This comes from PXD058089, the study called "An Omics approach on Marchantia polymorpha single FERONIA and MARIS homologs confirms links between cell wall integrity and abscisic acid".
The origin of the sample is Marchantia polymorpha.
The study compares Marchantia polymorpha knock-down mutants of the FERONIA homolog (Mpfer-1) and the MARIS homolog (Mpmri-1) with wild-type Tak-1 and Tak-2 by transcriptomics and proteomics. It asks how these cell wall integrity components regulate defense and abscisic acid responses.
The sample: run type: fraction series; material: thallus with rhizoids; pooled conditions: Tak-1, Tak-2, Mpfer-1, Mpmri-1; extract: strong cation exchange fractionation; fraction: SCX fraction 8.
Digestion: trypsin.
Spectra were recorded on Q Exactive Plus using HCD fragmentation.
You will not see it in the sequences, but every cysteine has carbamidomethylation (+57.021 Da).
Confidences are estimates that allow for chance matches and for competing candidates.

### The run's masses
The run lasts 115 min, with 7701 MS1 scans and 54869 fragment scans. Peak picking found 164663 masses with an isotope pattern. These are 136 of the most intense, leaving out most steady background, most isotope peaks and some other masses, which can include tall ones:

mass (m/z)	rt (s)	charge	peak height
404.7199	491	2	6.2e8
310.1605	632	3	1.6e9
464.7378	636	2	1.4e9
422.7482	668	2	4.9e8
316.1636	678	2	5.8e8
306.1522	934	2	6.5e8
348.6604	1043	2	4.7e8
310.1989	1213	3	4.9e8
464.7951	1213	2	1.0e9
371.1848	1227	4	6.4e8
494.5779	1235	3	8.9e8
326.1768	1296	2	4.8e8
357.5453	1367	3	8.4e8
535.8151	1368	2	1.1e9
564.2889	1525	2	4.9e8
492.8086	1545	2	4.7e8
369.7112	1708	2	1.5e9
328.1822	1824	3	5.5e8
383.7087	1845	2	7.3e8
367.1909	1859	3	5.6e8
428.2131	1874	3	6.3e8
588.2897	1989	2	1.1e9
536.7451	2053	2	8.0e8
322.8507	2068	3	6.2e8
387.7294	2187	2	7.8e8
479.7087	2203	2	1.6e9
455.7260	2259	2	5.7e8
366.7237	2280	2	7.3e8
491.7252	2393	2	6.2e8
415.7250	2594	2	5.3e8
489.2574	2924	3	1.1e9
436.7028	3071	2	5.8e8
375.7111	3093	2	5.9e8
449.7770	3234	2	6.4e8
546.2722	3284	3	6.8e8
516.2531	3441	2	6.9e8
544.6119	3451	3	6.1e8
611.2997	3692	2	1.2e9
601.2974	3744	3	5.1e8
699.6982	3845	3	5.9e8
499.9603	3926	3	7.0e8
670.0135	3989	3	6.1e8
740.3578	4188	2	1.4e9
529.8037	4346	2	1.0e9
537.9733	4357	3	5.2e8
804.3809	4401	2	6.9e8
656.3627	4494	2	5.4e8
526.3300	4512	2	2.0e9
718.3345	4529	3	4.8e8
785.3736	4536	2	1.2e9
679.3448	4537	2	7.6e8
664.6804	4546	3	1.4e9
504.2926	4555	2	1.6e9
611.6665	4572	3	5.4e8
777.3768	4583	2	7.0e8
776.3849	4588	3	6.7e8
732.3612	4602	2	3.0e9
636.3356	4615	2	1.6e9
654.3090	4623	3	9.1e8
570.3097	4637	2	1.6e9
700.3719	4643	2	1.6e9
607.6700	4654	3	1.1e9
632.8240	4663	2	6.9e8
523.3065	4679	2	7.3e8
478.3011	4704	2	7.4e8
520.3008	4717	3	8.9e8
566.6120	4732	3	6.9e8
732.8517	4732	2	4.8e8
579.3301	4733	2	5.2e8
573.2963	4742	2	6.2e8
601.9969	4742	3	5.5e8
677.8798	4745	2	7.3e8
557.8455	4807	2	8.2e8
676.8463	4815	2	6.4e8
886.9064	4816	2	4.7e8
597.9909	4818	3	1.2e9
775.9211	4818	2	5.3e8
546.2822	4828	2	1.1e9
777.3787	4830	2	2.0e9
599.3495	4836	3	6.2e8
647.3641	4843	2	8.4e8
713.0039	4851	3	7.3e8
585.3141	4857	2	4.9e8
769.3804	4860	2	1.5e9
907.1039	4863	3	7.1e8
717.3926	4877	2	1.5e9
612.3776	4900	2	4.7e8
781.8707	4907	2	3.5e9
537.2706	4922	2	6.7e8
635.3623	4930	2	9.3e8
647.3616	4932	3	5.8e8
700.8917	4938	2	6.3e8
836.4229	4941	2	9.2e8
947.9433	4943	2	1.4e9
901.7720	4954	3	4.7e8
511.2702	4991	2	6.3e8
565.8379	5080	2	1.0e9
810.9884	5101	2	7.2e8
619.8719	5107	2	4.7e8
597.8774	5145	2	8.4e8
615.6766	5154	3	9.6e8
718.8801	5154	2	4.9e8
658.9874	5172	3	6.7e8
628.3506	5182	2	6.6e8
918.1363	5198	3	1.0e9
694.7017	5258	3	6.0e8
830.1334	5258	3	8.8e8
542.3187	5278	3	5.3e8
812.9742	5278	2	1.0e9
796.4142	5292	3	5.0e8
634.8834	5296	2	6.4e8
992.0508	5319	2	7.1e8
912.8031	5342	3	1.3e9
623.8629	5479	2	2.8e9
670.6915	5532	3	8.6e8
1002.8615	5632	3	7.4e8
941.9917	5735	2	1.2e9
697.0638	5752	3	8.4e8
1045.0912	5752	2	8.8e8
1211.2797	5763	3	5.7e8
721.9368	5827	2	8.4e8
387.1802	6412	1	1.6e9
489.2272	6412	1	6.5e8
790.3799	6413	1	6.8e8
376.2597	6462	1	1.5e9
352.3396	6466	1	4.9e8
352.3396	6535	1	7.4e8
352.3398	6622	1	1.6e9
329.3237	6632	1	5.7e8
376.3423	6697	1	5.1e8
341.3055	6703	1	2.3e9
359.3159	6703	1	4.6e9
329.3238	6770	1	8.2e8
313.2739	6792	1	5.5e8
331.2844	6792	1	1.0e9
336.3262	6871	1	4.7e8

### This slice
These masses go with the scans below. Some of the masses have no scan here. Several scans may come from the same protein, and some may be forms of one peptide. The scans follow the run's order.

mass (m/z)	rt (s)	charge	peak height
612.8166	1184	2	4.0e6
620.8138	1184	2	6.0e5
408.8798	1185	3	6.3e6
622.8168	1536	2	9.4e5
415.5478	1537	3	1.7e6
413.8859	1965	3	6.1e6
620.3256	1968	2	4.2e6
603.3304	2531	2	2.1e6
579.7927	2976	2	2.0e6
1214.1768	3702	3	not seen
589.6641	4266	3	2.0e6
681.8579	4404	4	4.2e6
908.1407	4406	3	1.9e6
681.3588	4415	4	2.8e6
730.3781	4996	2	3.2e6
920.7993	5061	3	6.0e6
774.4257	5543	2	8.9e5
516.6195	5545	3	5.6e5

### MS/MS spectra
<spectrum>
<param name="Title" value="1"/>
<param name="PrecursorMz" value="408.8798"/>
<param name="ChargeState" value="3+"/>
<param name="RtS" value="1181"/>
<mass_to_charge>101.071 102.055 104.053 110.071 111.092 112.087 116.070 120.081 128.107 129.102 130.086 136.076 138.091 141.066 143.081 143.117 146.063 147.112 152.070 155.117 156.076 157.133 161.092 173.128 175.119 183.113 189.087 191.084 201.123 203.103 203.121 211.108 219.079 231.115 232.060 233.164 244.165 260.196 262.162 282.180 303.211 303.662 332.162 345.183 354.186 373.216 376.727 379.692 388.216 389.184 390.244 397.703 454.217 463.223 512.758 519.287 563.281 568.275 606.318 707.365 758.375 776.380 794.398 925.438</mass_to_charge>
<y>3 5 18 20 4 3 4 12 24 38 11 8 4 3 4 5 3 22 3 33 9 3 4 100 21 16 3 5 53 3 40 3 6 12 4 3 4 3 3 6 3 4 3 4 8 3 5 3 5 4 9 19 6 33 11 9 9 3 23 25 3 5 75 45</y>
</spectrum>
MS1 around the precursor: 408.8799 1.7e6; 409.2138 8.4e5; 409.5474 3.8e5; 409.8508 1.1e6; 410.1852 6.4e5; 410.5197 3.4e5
Marked peaks: 102.06 -> Imm-E | 104.05 -> Imm-M | 112.09 -> Imm-R-NH3 | 161.09 -> int ST-CO | 173.13 -> a2 | 175.12 -> y1 | 183.11 -> b2-H2O | 189.09 -> int ST | 191.08 -> int MS-CO | 201.12 -> b2 | 203.12 -> int VM-CO | 219.08 -> int MS | 231.12 -> int VM | 282.18 -> b3-H2O | 303.21 -> y2 | 303.66 -> y5²⁺ | 332.16 -> int TVM | 345.18 -> y6-H2O²⁺ | 354.19 -> y6²⁺ | 373.22 -> y3-NH3 | 390.24 -> y3 | 397.70 -> y7²⁺ | 454.22 -> y8-H2O²⁺ | 463.22 -> y8²⁺ | 512.76 -> y9²⁺ | 519.29 -> y4 | 563.28 -> y10²⁺ | 606.32 -> y5 | 707.37 -> y6 | 776.38 -> y7-H2O | 794.40 -> y7 | 925.44 -> y8
Call: VTVMSTSESKR
Probability: 0.99

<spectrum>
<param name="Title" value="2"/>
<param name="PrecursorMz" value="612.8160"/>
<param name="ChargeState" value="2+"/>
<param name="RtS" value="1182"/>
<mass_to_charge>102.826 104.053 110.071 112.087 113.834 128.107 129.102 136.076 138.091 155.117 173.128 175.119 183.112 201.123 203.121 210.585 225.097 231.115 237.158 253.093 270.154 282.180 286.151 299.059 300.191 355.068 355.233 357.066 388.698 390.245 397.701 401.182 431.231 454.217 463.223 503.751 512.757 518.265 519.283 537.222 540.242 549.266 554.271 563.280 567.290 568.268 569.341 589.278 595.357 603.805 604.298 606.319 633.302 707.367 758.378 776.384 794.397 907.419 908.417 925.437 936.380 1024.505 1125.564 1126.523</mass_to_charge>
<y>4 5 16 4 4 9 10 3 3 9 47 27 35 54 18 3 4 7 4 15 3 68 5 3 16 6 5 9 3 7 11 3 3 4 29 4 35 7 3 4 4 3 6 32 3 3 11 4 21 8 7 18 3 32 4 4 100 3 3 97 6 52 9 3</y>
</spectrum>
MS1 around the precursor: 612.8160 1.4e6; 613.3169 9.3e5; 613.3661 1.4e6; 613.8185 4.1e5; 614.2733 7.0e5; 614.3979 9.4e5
The same neutral mass as scan 1, at another charge and at about the same time. The peaks in common include that scan's y5, y6, y7, y7²⁺, y8, y8²⁺, y9²⁺ and y10²⁺.
Marked peaks: 104.05 -> Imm-M | 112.09 -> Imm-R-NH3 | 173.13 -> a2 | 175.12 -> y1 | 183.11 -> b2-H2O | 201.12 -> b2 | 203.12 -> int VM-CO | 231.12 -> int VM | 282.18 -> b3-H2O | 300.19 -> b3 | 388.70 -> y7-H2O²⁺ | 390.25 -> y3 | 397.70 -> y7²⁺ | 431.23 -> b4 | 454.22 -> y8-H2O²⁺ | 463.22 -> y8²⁺ | 503.75 -> y9-H2O²⁺ | 512.76 -> y9²⁺ | 518.27 -> b5 | 519.28 -> y4 | 554.27 -> y10-H2O²⁺ | 563.28 -> y10²⁺ | 603.81 -> p-H2O²⁺ | 604.30 -> p-NH3²⁺ | 606.32 -> y5 | 707.37 -> y6 | 776.38 -> y7-H2O | 794.40 -> y7 | 907.42 -> y8-H2O | 908.42 -> y8-NH3 | 925.44 -> y8 | 1024.51 -> y9
Call: VTVMSTSESKR
Probability: 0.99

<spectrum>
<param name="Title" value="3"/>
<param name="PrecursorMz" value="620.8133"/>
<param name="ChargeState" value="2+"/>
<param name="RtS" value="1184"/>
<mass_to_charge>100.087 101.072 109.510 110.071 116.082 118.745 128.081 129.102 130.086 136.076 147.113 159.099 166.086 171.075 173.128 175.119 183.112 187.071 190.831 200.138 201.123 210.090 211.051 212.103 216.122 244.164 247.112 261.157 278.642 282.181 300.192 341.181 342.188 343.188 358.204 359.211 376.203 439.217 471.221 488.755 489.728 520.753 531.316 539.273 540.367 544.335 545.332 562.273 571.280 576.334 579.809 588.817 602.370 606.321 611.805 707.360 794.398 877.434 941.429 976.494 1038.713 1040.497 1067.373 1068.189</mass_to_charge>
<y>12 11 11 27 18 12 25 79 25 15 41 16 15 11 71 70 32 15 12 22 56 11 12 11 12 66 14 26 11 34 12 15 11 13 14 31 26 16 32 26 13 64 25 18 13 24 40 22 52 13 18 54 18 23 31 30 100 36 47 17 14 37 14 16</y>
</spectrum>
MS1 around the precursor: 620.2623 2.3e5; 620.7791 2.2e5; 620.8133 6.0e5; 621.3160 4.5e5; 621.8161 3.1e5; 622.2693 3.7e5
Against scan 1, this peptide measures about 15.99 Da heavier. Shared peaks include that scan's b2, y1, y5, y6 and y7. Shifted by that mass, divided by the ion's charge: scan 1's y8 to 941.43, y8²⁺ to 471.22, y9²⁺ to 520.75, y10²⁺ to 571.28.
Marked peaks: 173.13 -> a2 | 175.12 -> y1 | 183.11 -> b2-H2O | 201.12 -> b2 | 247.11 -> int VM[Oxidation] | 282.18 -> b3-H2O | 300.19 -> b3 | 471.22 -> y8²⁺ | 488.76 -> y9-CH4SO²⁺ | 520.75 -> y9²⁺ | 562.27 -> y10-H2O²⁺ | 571.28 -> y10²⁺ | 588.82 -> p-CH4SO²⁺ | 606.32 -> y5 | 611.81 -> p-H2O²⁺ | 707.36 -> y6 | 794.40 -> y7 | 877.43 -> y8-CH4SO | 941.43 -> y8 | 1040.50 -> y9
Call: VTVM[Oxidation]STSESKR
Probability: 0.99

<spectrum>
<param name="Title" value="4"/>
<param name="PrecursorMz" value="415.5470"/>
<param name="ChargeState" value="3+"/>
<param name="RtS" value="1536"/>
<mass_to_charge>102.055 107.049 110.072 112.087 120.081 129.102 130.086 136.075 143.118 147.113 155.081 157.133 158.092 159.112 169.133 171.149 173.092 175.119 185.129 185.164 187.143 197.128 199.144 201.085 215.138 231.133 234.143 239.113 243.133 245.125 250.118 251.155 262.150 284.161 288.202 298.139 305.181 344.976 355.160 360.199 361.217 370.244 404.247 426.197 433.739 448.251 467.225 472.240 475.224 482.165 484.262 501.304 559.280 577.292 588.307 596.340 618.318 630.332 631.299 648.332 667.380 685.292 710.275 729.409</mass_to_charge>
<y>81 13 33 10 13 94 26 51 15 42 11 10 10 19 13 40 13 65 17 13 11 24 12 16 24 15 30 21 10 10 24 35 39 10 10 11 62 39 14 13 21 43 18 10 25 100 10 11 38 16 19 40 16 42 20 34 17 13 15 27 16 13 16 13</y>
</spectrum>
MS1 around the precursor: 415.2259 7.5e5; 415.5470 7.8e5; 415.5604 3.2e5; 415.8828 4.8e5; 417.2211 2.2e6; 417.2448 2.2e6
Marked peaks: 102.06 -> Imm-E | 110.07 -> Imm-H | 129.10 -> y1-H2O | 130.09 -> y1-NH3 | 136.08 -> Imm-Y | 147.11 -> y1 | 234.14 -> y2 | 250.12 -> a2 | 251.16 -> y5²⁺ | 305.18 -> y3 | 404.25 -> y4 | 433.74 -> y8²⁺ | 467.23 -> int THVE | 484.26 -> y9²⁺ | 501.30 -> y5 | 729.41 -> y7
Call: NYTHVEPVASK
Probability: 0.99

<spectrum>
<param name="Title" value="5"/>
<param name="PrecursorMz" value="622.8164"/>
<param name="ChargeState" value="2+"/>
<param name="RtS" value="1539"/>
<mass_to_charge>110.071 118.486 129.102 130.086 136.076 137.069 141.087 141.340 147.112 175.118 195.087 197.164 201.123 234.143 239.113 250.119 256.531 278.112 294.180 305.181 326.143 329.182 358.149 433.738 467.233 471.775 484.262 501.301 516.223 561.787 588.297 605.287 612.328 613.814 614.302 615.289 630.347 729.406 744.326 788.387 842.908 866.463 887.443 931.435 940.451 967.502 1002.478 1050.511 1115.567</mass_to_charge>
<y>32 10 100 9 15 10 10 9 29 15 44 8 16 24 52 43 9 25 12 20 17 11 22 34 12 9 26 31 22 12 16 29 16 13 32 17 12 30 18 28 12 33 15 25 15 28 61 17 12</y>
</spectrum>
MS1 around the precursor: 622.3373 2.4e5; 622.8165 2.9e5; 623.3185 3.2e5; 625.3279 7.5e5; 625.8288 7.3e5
The same neutral mass as scan 4, at another charge and at about the same time. Recurring here: scan 4's y1, y2, y3, y5, y7, y8²⁺ and y9²⁺.
Marked peaks: 110.07 -> Imm-H | 129.10 -> y1-H2O | 130.09 -> y1-NH3 | 136.08 -> Imm-Y | 147.11 -> y1 | 234.14 -> y2 | 239.11 -> int TH | 250.12 -> a2 | 278.11 -> b2 | 305.18 -> y3 | 433.74 -> y8²⁺ | 484.26 -> y9²⁺ | 501.30 -> y5 | 516.22 -> b4 | 612.33 -> y6-H2O | 613.81 -> p-H2O²⁺ | 614.30 -> p-NH3²⁺ | 615.29 -> b5 | 630.35 -> y6 | 729.41 -> y7 | 744.33 -> b6 | 866.46 -> y8 | 940.45 -> b8 | 967.50 -> y9
Call: NYTHVEPVASK
Probability: 0.99

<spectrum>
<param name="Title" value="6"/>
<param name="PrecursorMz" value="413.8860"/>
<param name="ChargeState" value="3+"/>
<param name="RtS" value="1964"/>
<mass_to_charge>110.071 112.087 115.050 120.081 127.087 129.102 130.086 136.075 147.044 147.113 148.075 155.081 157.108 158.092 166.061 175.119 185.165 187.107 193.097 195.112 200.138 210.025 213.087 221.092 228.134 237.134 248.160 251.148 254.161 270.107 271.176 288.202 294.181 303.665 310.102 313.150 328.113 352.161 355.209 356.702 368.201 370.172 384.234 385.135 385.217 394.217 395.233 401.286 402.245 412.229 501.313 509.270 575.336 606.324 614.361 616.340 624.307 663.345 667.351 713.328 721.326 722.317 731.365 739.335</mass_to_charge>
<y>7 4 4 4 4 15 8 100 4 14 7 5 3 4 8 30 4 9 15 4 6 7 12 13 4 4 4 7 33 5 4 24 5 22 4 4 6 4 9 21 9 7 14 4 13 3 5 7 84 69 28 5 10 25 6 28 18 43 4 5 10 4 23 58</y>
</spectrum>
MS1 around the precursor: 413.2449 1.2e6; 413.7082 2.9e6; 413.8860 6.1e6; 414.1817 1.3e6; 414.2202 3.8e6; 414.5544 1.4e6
Marked peaks: 112.09 -> Imm-R-NH3 | 127.09 -> int GP-CO | 155.08 -> int GP | 157.11 -> y1-H2O | 158.09 -> y1-NH3 | 175.12 -> y1 | 200.14 -> int NL-CO | 213.09 -> int PD | 228.13 -> int NL | 237.13 -> b2-NH3 | 254.16 -> b2 | 270.11 -> int GPD | 271.18 -> y2-NH3 | 288.20 -> y2 | 328.11 -> int PDD | 355.21 -> b3 | 370.17 -> b7²⁺ | 384.23 -> y3-H2O | 385.14 -> int GPDD | 385.22 -> y3-NH3 | 394.22 -> b4-H2O | 402.25 -> y3 | 412.23 -> b4 | 501.31 -> y4 | 616.34 -> y5 | 624.31 -> b6 | 721.33 -> b7-H2O | 731.37 -> y6 | 739.34 -> b7
Call: RPTGPDDVNLR
Probability: 0.99

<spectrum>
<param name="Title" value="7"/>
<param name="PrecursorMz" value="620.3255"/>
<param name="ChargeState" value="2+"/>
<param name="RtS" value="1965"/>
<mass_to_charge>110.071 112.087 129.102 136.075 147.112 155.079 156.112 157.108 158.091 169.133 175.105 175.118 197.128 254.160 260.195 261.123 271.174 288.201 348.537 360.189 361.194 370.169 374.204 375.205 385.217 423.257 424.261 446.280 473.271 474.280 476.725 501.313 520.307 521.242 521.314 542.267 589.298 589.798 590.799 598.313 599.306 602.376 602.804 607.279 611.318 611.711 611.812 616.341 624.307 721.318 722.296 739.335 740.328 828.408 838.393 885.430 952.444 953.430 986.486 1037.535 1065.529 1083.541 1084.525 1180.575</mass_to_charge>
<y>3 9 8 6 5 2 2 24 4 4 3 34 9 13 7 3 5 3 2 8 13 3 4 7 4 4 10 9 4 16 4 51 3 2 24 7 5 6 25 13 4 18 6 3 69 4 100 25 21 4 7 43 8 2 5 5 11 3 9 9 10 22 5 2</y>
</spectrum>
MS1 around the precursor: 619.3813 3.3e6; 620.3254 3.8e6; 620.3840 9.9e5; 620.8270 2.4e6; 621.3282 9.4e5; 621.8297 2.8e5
Same neutral mass as scan 6, in a different charge state and at about the same time. The peaks in common include that scan's b2, b6, b7, b7²⁺, y1, y2, y4 and y5.
Marked peaks: 112.09 -> Imm-R-NH3 | 155.08 -> int GP | 157.11 -> y1-H2O | 158.09 -> y1-NH3 | 175.12 -> y1 | 254.16 -> b2 | 271.17 -> y2-NH3 | 288.20 -> y2 | 370.17 -> b7²⁺ | 385.22 -> y3-NH3 | 476.73 -> b9²⁺ | 501.31 -> y4 | 542.27 -> y10²⁺ | 599.31 -> y5-NH3 | 607.28 -> b6-NH3 | 611.32 -> p-H2O²⁺ | 611.81 -> p-NH3²⁺ | 616.34 -> y5 | 624.31 -> b6 | 721.32 -> b7-H2O | 722.30 -> b7-NH3 | 739.34 -> b7 | 828.41 -> y7 | 838.39 -> b8 | 885.43 -> y8 | 952.44 -> b9 | 986.49 -> y9 | 1037.54 -> a10 | 1065.53 -> b10 | 1083.54 -> y10
Call: RPTGPDDVNLR
Probability: 0.99

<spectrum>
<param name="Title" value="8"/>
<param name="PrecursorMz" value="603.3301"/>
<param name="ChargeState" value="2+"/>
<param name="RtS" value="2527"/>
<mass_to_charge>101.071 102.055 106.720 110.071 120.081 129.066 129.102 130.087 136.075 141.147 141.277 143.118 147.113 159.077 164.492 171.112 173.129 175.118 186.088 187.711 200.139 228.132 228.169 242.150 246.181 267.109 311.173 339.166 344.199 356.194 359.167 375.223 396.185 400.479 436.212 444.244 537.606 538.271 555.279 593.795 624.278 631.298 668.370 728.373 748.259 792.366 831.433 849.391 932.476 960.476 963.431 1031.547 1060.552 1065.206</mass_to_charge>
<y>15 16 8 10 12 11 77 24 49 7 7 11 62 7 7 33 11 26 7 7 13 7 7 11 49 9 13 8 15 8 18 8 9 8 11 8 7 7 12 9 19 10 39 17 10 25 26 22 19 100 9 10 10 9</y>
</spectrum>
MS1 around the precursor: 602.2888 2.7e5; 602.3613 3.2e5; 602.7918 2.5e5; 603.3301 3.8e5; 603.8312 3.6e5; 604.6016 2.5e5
Marked peaks: 102.06 -> Imm-E | 129.10 -> y1-H2O | 130.09 -> y1-NH3 | 136.08 -> Imm-Y | 147.11 -> y1 | 228.17 -> y2-H2O | 246.18 -> y2 | 359.17 -> b3 | 375.22 -> y3 | 668.37 -> b6 | 831.43 -> b7 | 932.48 -> a8 | 960.48 -> b8
Call: SRDPVLYEVK
Probability: 0.99

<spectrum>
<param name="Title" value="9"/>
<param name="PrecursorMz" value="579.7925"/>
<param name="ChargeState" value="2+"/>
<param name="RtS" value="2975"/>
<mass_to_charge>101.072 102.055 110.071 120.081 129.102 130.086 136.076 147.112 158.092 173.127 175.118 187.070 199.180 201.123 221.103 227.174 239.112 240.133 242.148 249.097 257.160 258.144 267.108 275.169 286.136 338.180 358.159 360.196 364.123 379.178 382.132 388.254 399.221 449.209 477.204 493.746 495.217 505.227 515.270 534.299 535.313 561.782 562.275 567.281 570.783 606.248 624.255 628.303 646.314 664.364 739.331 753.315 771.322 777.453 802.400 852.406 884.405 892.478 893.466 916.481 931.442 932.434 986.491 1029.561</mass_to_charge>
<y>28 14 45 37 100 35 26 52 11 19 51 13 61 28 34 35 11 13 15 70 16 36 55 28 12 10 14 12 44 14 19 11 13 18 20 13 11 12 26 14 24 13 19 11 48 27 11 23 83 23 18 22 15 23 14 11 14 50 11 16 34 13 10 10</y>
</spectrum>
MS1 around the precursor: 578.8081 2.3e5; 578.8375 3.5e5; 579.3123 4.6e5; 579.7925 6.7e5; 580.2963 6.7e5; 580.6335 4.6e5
Marked peaks: 101.07 -> Imm-Q | 102.06 -> a1 | 110.07 -> Imm-H | 120.08 -> Imm-F | 129.10 -> y1-H2O | 130.09 -> y1-NH3 | 147.11 -> y1 | 239.11 -> a2 | 242.15 -> int LQ | 249.10 -> b2-H2O | 257.16 -> y2-H2O | 258.14 -> y2-NH3 | 267.11 -> b2 | 275.17 -> y2 | 358.16 -> int DIE | 364.12 -> b3-H2O | 382.13 -> b3 | 388.25 -> y3 | 477.20 -> b4-H2O | 495.22 -> b4 | 505.23 -> int DIEF | 515.27 -> y8²⁺ | 570.78 -> p-H2O²⁺ | 606.25 -> b5-H2O | 624.26 -> b5 | 664.36 -> y5 | 753.32 -> b6-H2O | 771.32 -> b6 | 777.45 -> y6 | 884.41 -> b7 | 892.48 -> y7
Call: EHDIEFLQK
Probability: 0.99

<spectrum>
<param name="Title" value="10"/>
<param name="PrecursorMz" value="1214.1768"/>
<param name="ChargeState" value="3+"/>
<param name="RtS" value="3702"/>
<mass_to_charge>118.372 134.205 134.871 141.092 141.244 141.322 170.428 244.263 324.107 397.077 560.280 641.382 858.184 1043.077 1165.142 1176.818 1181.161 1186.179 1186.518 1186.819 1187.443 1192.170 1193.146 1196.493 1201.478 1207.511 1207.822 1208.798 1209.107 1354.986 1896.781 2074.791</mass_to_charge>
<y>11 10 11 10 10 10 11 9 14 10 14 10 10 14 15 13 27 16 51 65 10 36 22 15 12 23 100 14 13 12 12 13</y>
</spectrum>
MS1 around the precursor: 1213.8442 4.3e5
Marked peaks: no ion series assigned
Call: unidentified

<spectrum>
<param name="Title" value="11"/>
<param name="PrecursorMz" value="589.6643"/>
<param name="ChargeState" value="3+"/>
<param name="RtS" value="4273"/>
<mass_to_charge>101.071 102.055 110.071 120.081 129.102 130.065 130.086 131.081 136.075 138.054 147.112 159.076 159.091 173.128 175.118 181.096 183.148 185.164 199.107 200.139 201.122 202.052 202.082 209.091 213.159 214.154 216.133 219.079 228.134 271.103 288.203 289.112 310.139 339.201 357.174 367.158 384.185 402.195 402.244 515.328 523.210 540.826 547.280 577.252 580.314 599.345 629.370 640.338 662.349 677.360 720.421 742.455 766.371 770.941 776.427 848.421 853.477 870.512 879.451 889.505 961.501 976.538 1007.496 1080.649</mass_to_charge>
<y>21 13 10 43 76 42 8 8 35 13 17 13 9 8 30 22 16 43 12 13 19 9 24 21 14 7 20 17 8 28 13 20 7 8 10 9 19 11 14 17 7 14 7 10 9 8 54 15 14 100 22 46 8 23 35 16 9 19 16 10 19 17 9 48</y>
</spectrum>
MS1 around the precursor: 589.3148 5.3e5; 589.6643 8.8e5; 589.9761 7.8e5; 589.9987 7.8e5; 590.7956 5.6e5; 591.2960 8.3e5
Marked peaks: 101.07 -> Imm-Q | 102.06 -> a1 | 175.12 -> y1 | 199.11 -> a2 | 209.09 -> b2-H2O | 288.20 -> y2 | 310.14 -> b3-H2O | 339.20 -> int PIQ | 367.16 -> b4-H2O | 384.19 -> b8-NH3²⁺ | 402.24 -> y3 | 515.33 -> y4 | 540.83 -> y9²⁺ | 629.37 -> y5 | 720.42 -> y13²⁺ | 742.46 -> y6 | 766.37 -> b8-H2O | 770.94 -> y14²⁺ | 870.51 -> y7 | 879.45 -> b9-H2O | 1080.65 -> y9
Call: EPTGSSKPIQINLNLR
Probability: 0.99
Likely interfering peptide: SNSLVPYELR (2+), giving 202.08 -> b2 | 289.11 -> b3 | 402.20 -> b4 | 677.36 -> y5 | 776.43 -> y6 | 889.51 -> y7 | 976.54 -> y8

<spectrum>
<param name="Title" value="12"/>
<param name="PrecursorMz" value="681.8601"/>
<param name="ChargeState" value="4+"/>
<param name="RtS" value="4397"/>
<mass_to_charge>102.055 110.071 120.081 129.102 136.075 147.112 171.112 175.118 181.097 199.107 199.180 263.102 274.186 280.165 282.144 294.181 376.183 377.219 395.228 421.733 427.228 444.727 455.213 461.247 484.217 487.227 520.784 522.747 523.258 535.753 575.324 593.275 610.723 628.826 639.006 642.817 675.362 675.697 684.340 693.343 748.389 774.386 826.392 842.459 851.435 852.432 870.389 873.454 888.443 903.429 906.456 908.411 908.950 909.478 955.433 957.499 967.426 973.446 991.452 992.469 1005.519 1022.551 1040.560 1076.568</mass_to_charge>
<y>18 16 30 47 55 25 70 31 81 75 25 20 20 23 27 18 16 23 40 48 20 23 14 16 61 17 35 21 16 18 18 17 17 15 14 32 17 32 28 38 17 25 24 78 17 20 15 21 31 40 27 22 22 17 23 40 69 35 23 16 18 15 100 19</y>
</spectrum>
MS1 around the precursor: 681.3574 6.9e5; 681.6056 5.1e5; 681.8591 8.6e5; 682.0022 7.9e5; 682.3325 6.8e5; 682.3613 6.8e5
Marked peaks: 102.06 -> a1 | 110.07 -> Imm-H | 129.10 -> y1-H2O | 147.11 -> y1 | 294.18 -> int PPV | 395.23 -> int TPPV | 421.73 -> y7²⁺ | 455.21 -> int PELD | 487.23 -> b9-H2O²⁺ | 520.78 -> y9²⁺ | 535.75 -> b10-H2O²⁺ | 642.82 -> b12²⁺ | 684.34 -> b13-H2O²⁺ | 693.34 -> b13²⁺ | 842.46 -> y7 | 973.45 -> b9-H2O | 991.45 -> b9 | 1022.55 -> y9-H2O | 1040.56 -> y9
Call: EHLQHASSTPPVTPTVPTPELDIQK with an M+2 precursor
Probability: 0.90

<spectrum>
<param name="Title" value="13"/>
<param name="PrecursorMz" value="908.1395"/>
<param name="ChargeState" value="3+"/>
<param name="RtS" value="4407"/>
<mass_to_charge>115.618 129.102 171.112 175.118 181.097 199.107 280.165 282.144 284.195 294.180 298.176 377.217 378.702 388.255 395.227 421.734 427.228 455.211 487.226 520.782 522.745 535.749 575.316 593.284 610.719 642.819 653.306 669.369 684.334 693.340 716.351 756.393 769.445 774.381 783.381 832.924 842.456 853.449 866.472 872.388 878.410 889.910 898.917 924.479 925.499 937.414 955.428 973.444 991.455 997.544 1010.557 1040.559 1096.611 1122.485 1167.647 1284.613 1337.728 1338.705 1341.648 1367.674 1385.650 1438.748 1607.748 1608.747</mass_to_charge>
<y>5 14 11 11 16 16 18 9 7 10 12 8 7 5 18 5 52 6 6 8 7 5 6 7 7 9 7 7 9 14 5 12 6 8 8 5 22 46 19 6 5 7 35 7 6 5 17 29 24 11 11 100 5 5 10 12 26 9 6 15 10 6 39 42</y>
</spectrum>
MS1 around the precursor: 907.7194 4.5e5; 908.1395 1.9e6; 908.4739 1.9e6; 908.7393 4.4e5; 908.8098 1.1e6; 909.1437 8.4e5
Marked peaks: 129.10 -> y1-H2O | 280.17 -> int PVT-H2O | 294.18 -> int PPV | 298.18 -> int PVT | 388.26 -> y3 | 395.23 -> int TPPV | 421.73 -> y7²⁺ | 455.21 -> int PELD | 487.23 -> b9-H2O²⁺ | 520.78 -> y9²⁺ | 535.75 -> b10-H2O²⁺ | 593.28 -> b11²⁺ | 642.82 -> b12²⁺ | 669.37 -> y12²⁺ | 684.33 -> b13-H2O²⁺ | 693.34 -> b13²⁺ | 716.35 -> b6 | 783.38 -> b15-H2O²⁺ | 832.92 -> b16-H2O²⁺ | 842.46 -> y7 | 866.47 -> y16²⁺ | 872.39 -> b8-H2O | 925.50 -> y8-H2O | 973.44 -> b9-H2O | 991.46 -> b9 | 1040.56 -> y9 | 1284.61 -> b12 | 1337.73 -> y12 | 1367.67 -> b13-H2O
Call: EHLQHASSTPPVTPTVPTPELDIQK
Probability: 0.90

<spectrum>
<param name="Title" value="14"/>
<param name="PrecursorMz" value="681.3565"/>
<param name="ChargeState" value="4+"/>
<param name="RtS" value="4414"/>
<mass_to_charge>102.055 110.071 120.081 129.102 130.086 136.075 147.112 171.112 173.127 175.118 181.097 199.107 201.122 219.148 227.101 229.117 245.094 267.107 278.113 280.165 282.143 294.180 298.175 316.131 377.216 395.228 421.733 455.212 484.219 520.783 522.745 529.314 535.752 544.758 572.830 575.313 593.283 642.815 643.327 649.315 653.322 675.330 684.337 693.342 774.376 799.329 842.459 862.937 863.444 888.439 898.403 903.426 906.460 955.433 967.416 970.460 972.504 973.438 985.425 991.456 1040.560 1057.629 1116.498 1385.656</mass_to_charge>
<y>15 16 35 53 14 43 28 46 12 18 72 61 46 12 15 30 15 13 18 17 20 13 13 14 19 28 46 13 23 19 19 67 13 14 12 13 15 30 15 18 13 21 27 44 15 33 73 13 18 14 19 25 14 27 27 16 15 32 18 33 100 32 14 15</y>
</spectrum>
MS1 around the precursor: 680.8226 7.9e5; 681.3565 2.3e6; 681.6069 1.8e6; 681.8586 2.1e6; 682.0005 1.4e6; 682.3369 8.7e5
The same neutral mass as scan 13, at another charge and at about the same time. Recurring here: scan 13's b9, b11²⁺, b12²⁺, b13²⁺, y7, y7²⁺, y9 and y9²⁺.
Marked peaks: 102.06 -> a1 | 110.07 -> Imm-H | 129.10 -> y1-H2O | 130.09 -> y1-NH3 | 147.11 -> y1 | 267.11 -> b2 | 280.17 -> int PVT-H2O | 294.18 -> int PPV | 298.18 -> int PVT | 395.23 -> int TPPV | 421.73 -> y7²⁺ | 455.21 -> int PELD | 520.78 -> y9²⁺ | 535.75 -> b10-H2O²⁺ | 544.76 -> b10²⁺ | 593.28 -> b11²⁺ | 642.82 -> b12²⁺ | 684.34 -> b13-H2O²⁺ | 693.34 -> b13²⁺ | 842.46 -> y7 | 973.44 -> b9-H2O | 991.46 -> b9 | 1040.56 -> y9
Call: EHLQHASSTPPVTPTVPTPELDIQK
Probability: 0.90

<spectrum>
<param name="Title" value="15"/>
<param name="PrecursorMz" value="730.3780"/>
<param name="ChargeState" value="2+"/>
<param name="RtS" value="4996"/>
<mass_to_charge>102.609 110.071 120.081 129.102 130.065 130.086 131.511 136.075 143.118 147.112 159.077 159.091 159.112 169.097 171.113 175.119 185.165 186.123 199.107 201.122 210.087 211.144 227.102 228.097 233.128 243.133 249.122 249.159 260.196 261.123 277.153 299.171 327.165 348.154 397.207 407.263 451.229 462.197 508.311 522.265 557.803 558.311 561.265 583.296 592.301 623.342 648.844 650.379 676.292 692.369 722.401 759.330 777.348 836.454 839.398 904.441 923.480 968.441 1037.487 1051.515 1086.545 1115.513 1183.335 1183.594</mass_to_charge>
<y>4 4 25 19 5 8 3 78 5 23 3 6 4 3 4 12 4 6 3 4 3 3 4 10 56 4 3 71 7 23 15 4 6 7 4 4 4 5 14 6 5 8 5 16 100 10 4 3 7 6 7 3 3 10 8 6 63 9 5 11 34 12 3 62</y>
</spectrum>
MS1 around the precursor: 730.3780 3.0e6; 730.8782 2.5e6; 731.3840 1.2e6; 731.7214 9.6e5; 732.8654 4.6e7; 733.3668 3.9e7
Marked peaks: 120.08 -> Imm-F | 129.10 -> y1-H2O | 130.09 -> y1-NH3 | 136.08 -> Imm-Y | 147.11 -> y1 | 211.14 -> int LP | 233.13 -> int PY-CO | 249.12 -> int TF | 249.16 -> a2 | 260.20 -> y2 | 261.12 -> int PY | 277.15 -> b2 | 348.15 -> int PYS | 407.26 -> y3 | 462.20 -> int PYSN | 508.31 -> y4 | 561.27 -> int PYSNV | 583.30 -> y10-H2O²⁺ | 592.30 -> y10²⁺ | 623.34 -> y5 | 648.84 -> y11²⁺ | 676.29 -> int PYSNVD | 722.40 -> y6 | 836.45 -> y7 | 923.48 -> y8 | 1086.55 -> y9 | 1183.59 -> y10
Call: YLPYSNVDTFLK
Probability: 0.99

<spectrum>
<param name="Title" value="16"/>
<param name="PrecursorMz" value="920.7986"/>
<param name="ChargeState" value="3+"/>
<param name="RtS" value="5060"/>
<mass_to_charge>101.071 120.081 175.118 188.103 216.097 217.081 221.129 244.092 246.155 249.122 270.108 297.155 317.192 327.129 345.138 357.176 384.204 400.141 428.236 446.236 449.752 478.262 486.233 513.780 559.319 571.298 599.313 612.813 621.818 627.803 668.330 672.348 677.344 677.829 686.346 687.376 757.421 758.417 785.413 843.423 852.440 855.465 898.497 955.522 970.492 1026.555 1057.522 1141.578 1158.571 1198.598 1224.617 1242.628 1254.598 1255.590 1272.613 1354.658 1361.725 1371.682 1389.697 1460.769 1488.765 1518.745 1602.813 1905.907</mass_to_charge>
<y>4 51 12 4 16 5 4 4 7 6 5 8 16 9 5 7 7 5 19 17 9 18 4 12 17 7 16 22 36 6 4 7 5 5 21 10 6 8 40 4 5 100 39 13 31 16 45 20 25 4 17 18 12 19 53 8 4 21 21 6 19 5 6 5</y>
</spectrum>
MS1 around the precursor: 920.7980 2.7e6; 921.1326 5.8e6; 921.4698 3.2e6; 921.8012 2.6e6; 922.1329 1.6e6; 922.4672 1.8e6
Marked peaks: 101.07 -> Imm-Q | 120.08 -> Imm-F | 175.12 -> y1 | 188.10 -> int NT-CO | 216.10 -> int NT | 217.08 -> int DT | 221.13 -> int TF-CO | 244.09 -> int GAD | 246.16 -> y2 | 249.12 -> int TF | 297.16 -> int PAQ | 317.19 -> y3 | 345.14 -> int GADT | 357.18 -> int LGAD | 384.20 -> b7-H2O²⁺ | 428.24 -> y8²⁺ | 446.24 -> y4 | 449.75 -> b8²⁺ | 478.26 -> b9²⁺ | 486.23 -> b4 | 513.78 -> b10²⁺ | 559.32 -> y5 | 571.30 -> b11²⁺ | 599.31 -> b5 | 612.81 -> b12-H2O²⁺ | 621.82 -> b12²⁺ | 627.80 -> y12-H2O²⁺ | 668.33 -> b6-H2O | 677.34 -> y13-H2O²⁺ | 677.83 -> y13-NH3²⁺ | 686.35 -> b6 | 687.38 -> y6 | 757.42 -> a7 | 758.42 -> y7 | 785.41 -> b7 | 843.42 -> b16-H2O²⁺ | 855.47 -> y8 | 898.50 -> b8 | 955.52 -> b9 | 970.49 -> y9 | 1026.56 -> b10 | 1057.52 -> y10 | 1141.58 -> b11 | 1158.57 -> y11 | 1224.62 -> b12-H2O | 1242.63 -> b12 | 1254.60 -> y12-H2O | 1255.59 -> y12-NH3 | 1272.61 -> y12 | 1354.66 -> y13-NH3 | 1371.68 -> y13 | 1389.70 -> b13 | 1460.77 -> a14 | 1488.77 -> b14 | 1518.75 -> y14 | 1602.81 -> b15 | 1905.91 -> b18
Call: REEALSVLGADTFVNTSDPAQLEAAR
Probability: 0.99

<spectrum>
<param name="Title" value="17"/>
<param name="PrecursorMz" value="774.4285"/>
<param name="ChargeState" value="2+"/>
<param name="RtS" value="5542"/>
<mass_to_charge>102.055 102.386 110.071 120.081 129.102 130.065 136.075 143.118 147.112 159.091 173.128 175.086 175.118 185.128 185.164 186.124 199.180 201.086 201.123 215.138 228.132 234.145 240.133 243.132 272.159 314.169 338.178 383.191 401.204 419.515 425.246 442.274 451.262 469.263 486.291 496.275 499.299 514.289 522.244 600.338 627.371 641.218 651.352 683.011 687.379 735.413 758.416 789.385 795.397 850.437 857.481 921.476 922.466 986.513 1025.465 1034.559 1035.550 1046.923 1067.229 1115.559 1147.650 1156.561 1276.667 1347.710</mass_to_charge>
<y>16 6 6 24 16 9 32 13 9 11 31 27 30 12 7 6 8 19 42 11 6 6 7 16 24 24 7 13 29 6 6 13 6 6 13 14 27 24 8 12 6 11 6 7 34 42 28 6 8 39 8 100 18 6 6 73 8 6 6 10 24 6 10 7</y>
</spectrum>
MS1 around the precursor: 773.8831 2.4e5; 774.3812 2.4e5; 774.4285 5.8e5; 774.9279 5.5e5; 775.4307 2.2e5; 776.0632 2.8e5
Marked peaks: 102.06 -> Imm-E | 136.08 -> Imm-Y | 173.13 -> a2 | 175.12 -> y1 | 185.13 -> int LA | 201.09 -> int AE | 201.12 -> b2 | 215.14 -> int EL-CO | 228.13 -> int NL | 243.13 -> int EL | 272.16 -> b3 | 314.17 -> int LAE | 338.18 -> y2 | 383.19 -> b4-H2O | 401.20 -> b4 | 451.26 -> y3 | 486.29 -> a5 | 496.28 -> b5-H2O | 514.29 -> b5 | 627.37 -> b6 | 735.41 -> y6 | 850.44 -> y7 | 921.48 -> y8 | 1034.56 -> y9 | 1147.65 -> y10 | 1276.67 -> y11 | 1347.71 -> y12
Call: SLAELIADGNLLYR
Probability: 0.99

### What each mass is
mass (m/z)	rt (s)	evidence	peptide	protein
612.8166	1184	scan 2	VTVMSTSESKR	Enoyl reductase (ER) domain-containing protein (A0AAF6B1B7)
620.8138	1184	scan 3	VTVM[Oxidation]STSESKR	Enoyl reductase (ER) domain-containing protein (A0AAF6B1B7)
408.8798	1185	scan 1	VTVMSTSESKR	Enoyl reductase (ER) domain-containing protein (A0AAF6B1B7)
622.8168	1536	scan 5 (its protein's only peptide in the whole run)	NYTHVEPVASK	Uncharacterized protein (A0A176WRS5) (rests on one peptide)
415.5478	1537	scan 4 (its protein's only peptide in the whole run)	NYTHVEPVASK	Uncharacterized protein (A0A176WRS5) (rests on one peptide)
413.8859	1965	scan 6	RPTGPDDVNLR	Enoyl reductase (ER) domain-containing protein (A0AAF6B1B7)
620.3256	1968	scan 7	RPTGPDDVNLR	Enoyl reductase (ER) domain-containing protein (A0AAF6B1B7)
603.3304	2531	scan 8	SRDPVLYEVK	LysM domain-containing protein (A0A176VRA9)
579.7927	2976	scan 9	EHDIEFLQK	LysM domain-containing protein (A0A176VRA9)
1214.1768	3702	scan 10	not assigned	-
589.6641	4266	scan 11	EPTGSSKPIQINLNLR	LysM domain-containing protein (A0A176VRA9)
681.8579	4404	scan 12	EHLQHASSTPPVTPTVPTPELDIQK with an M+2 precursor	LysM domain-containing protein (A0A176VRA9)
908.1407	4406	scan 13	EHLQHASSTPPVTPTVPTPELDIQK	LysM domain-containing protein (A0A176VRA9)
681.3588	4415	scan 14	EHLQHASSTPPVTPTVPTPELDIQK	LysM domain-containing protein (A0A176VRA9)
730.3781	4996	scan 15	YLPYSNVDTFLK	LysM domain-containing protein (A0A176VRA9)
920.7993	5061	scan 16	REEALSVLGADTFVNTSDPAQLEAAR	Enoyl reductase (ER) domain-containing protein (A0AAF6B1B7)
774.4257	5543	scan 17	SLAELIADGNLLYR	LysM domain-containing protein (A0A176VRA9)
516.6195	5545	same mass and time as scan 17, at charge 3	SLAELIADGNLLYR	LysM domain-containing protein (A0A176VRA9)

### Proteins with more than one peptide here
- Scans 1, 2, 3, 6, 7 and 16: 3 peptides of Enoyl reductase (ER) domain-containing protein (Mp_3g16070, A0AAF6B1B7). These scans cover residues 27-37 and 204-239 of its 354 residues.
- Scans 8, 9, 11, 12, 13, 14, 15 and 17: 6 peptides of LysM domain-containing protein (AXG93_4139s1040, A0A176VRA9). These scans cover residues 12-20, 39-52, 89-100, 167-191, 453-468 and 489-498 of its 541 residues.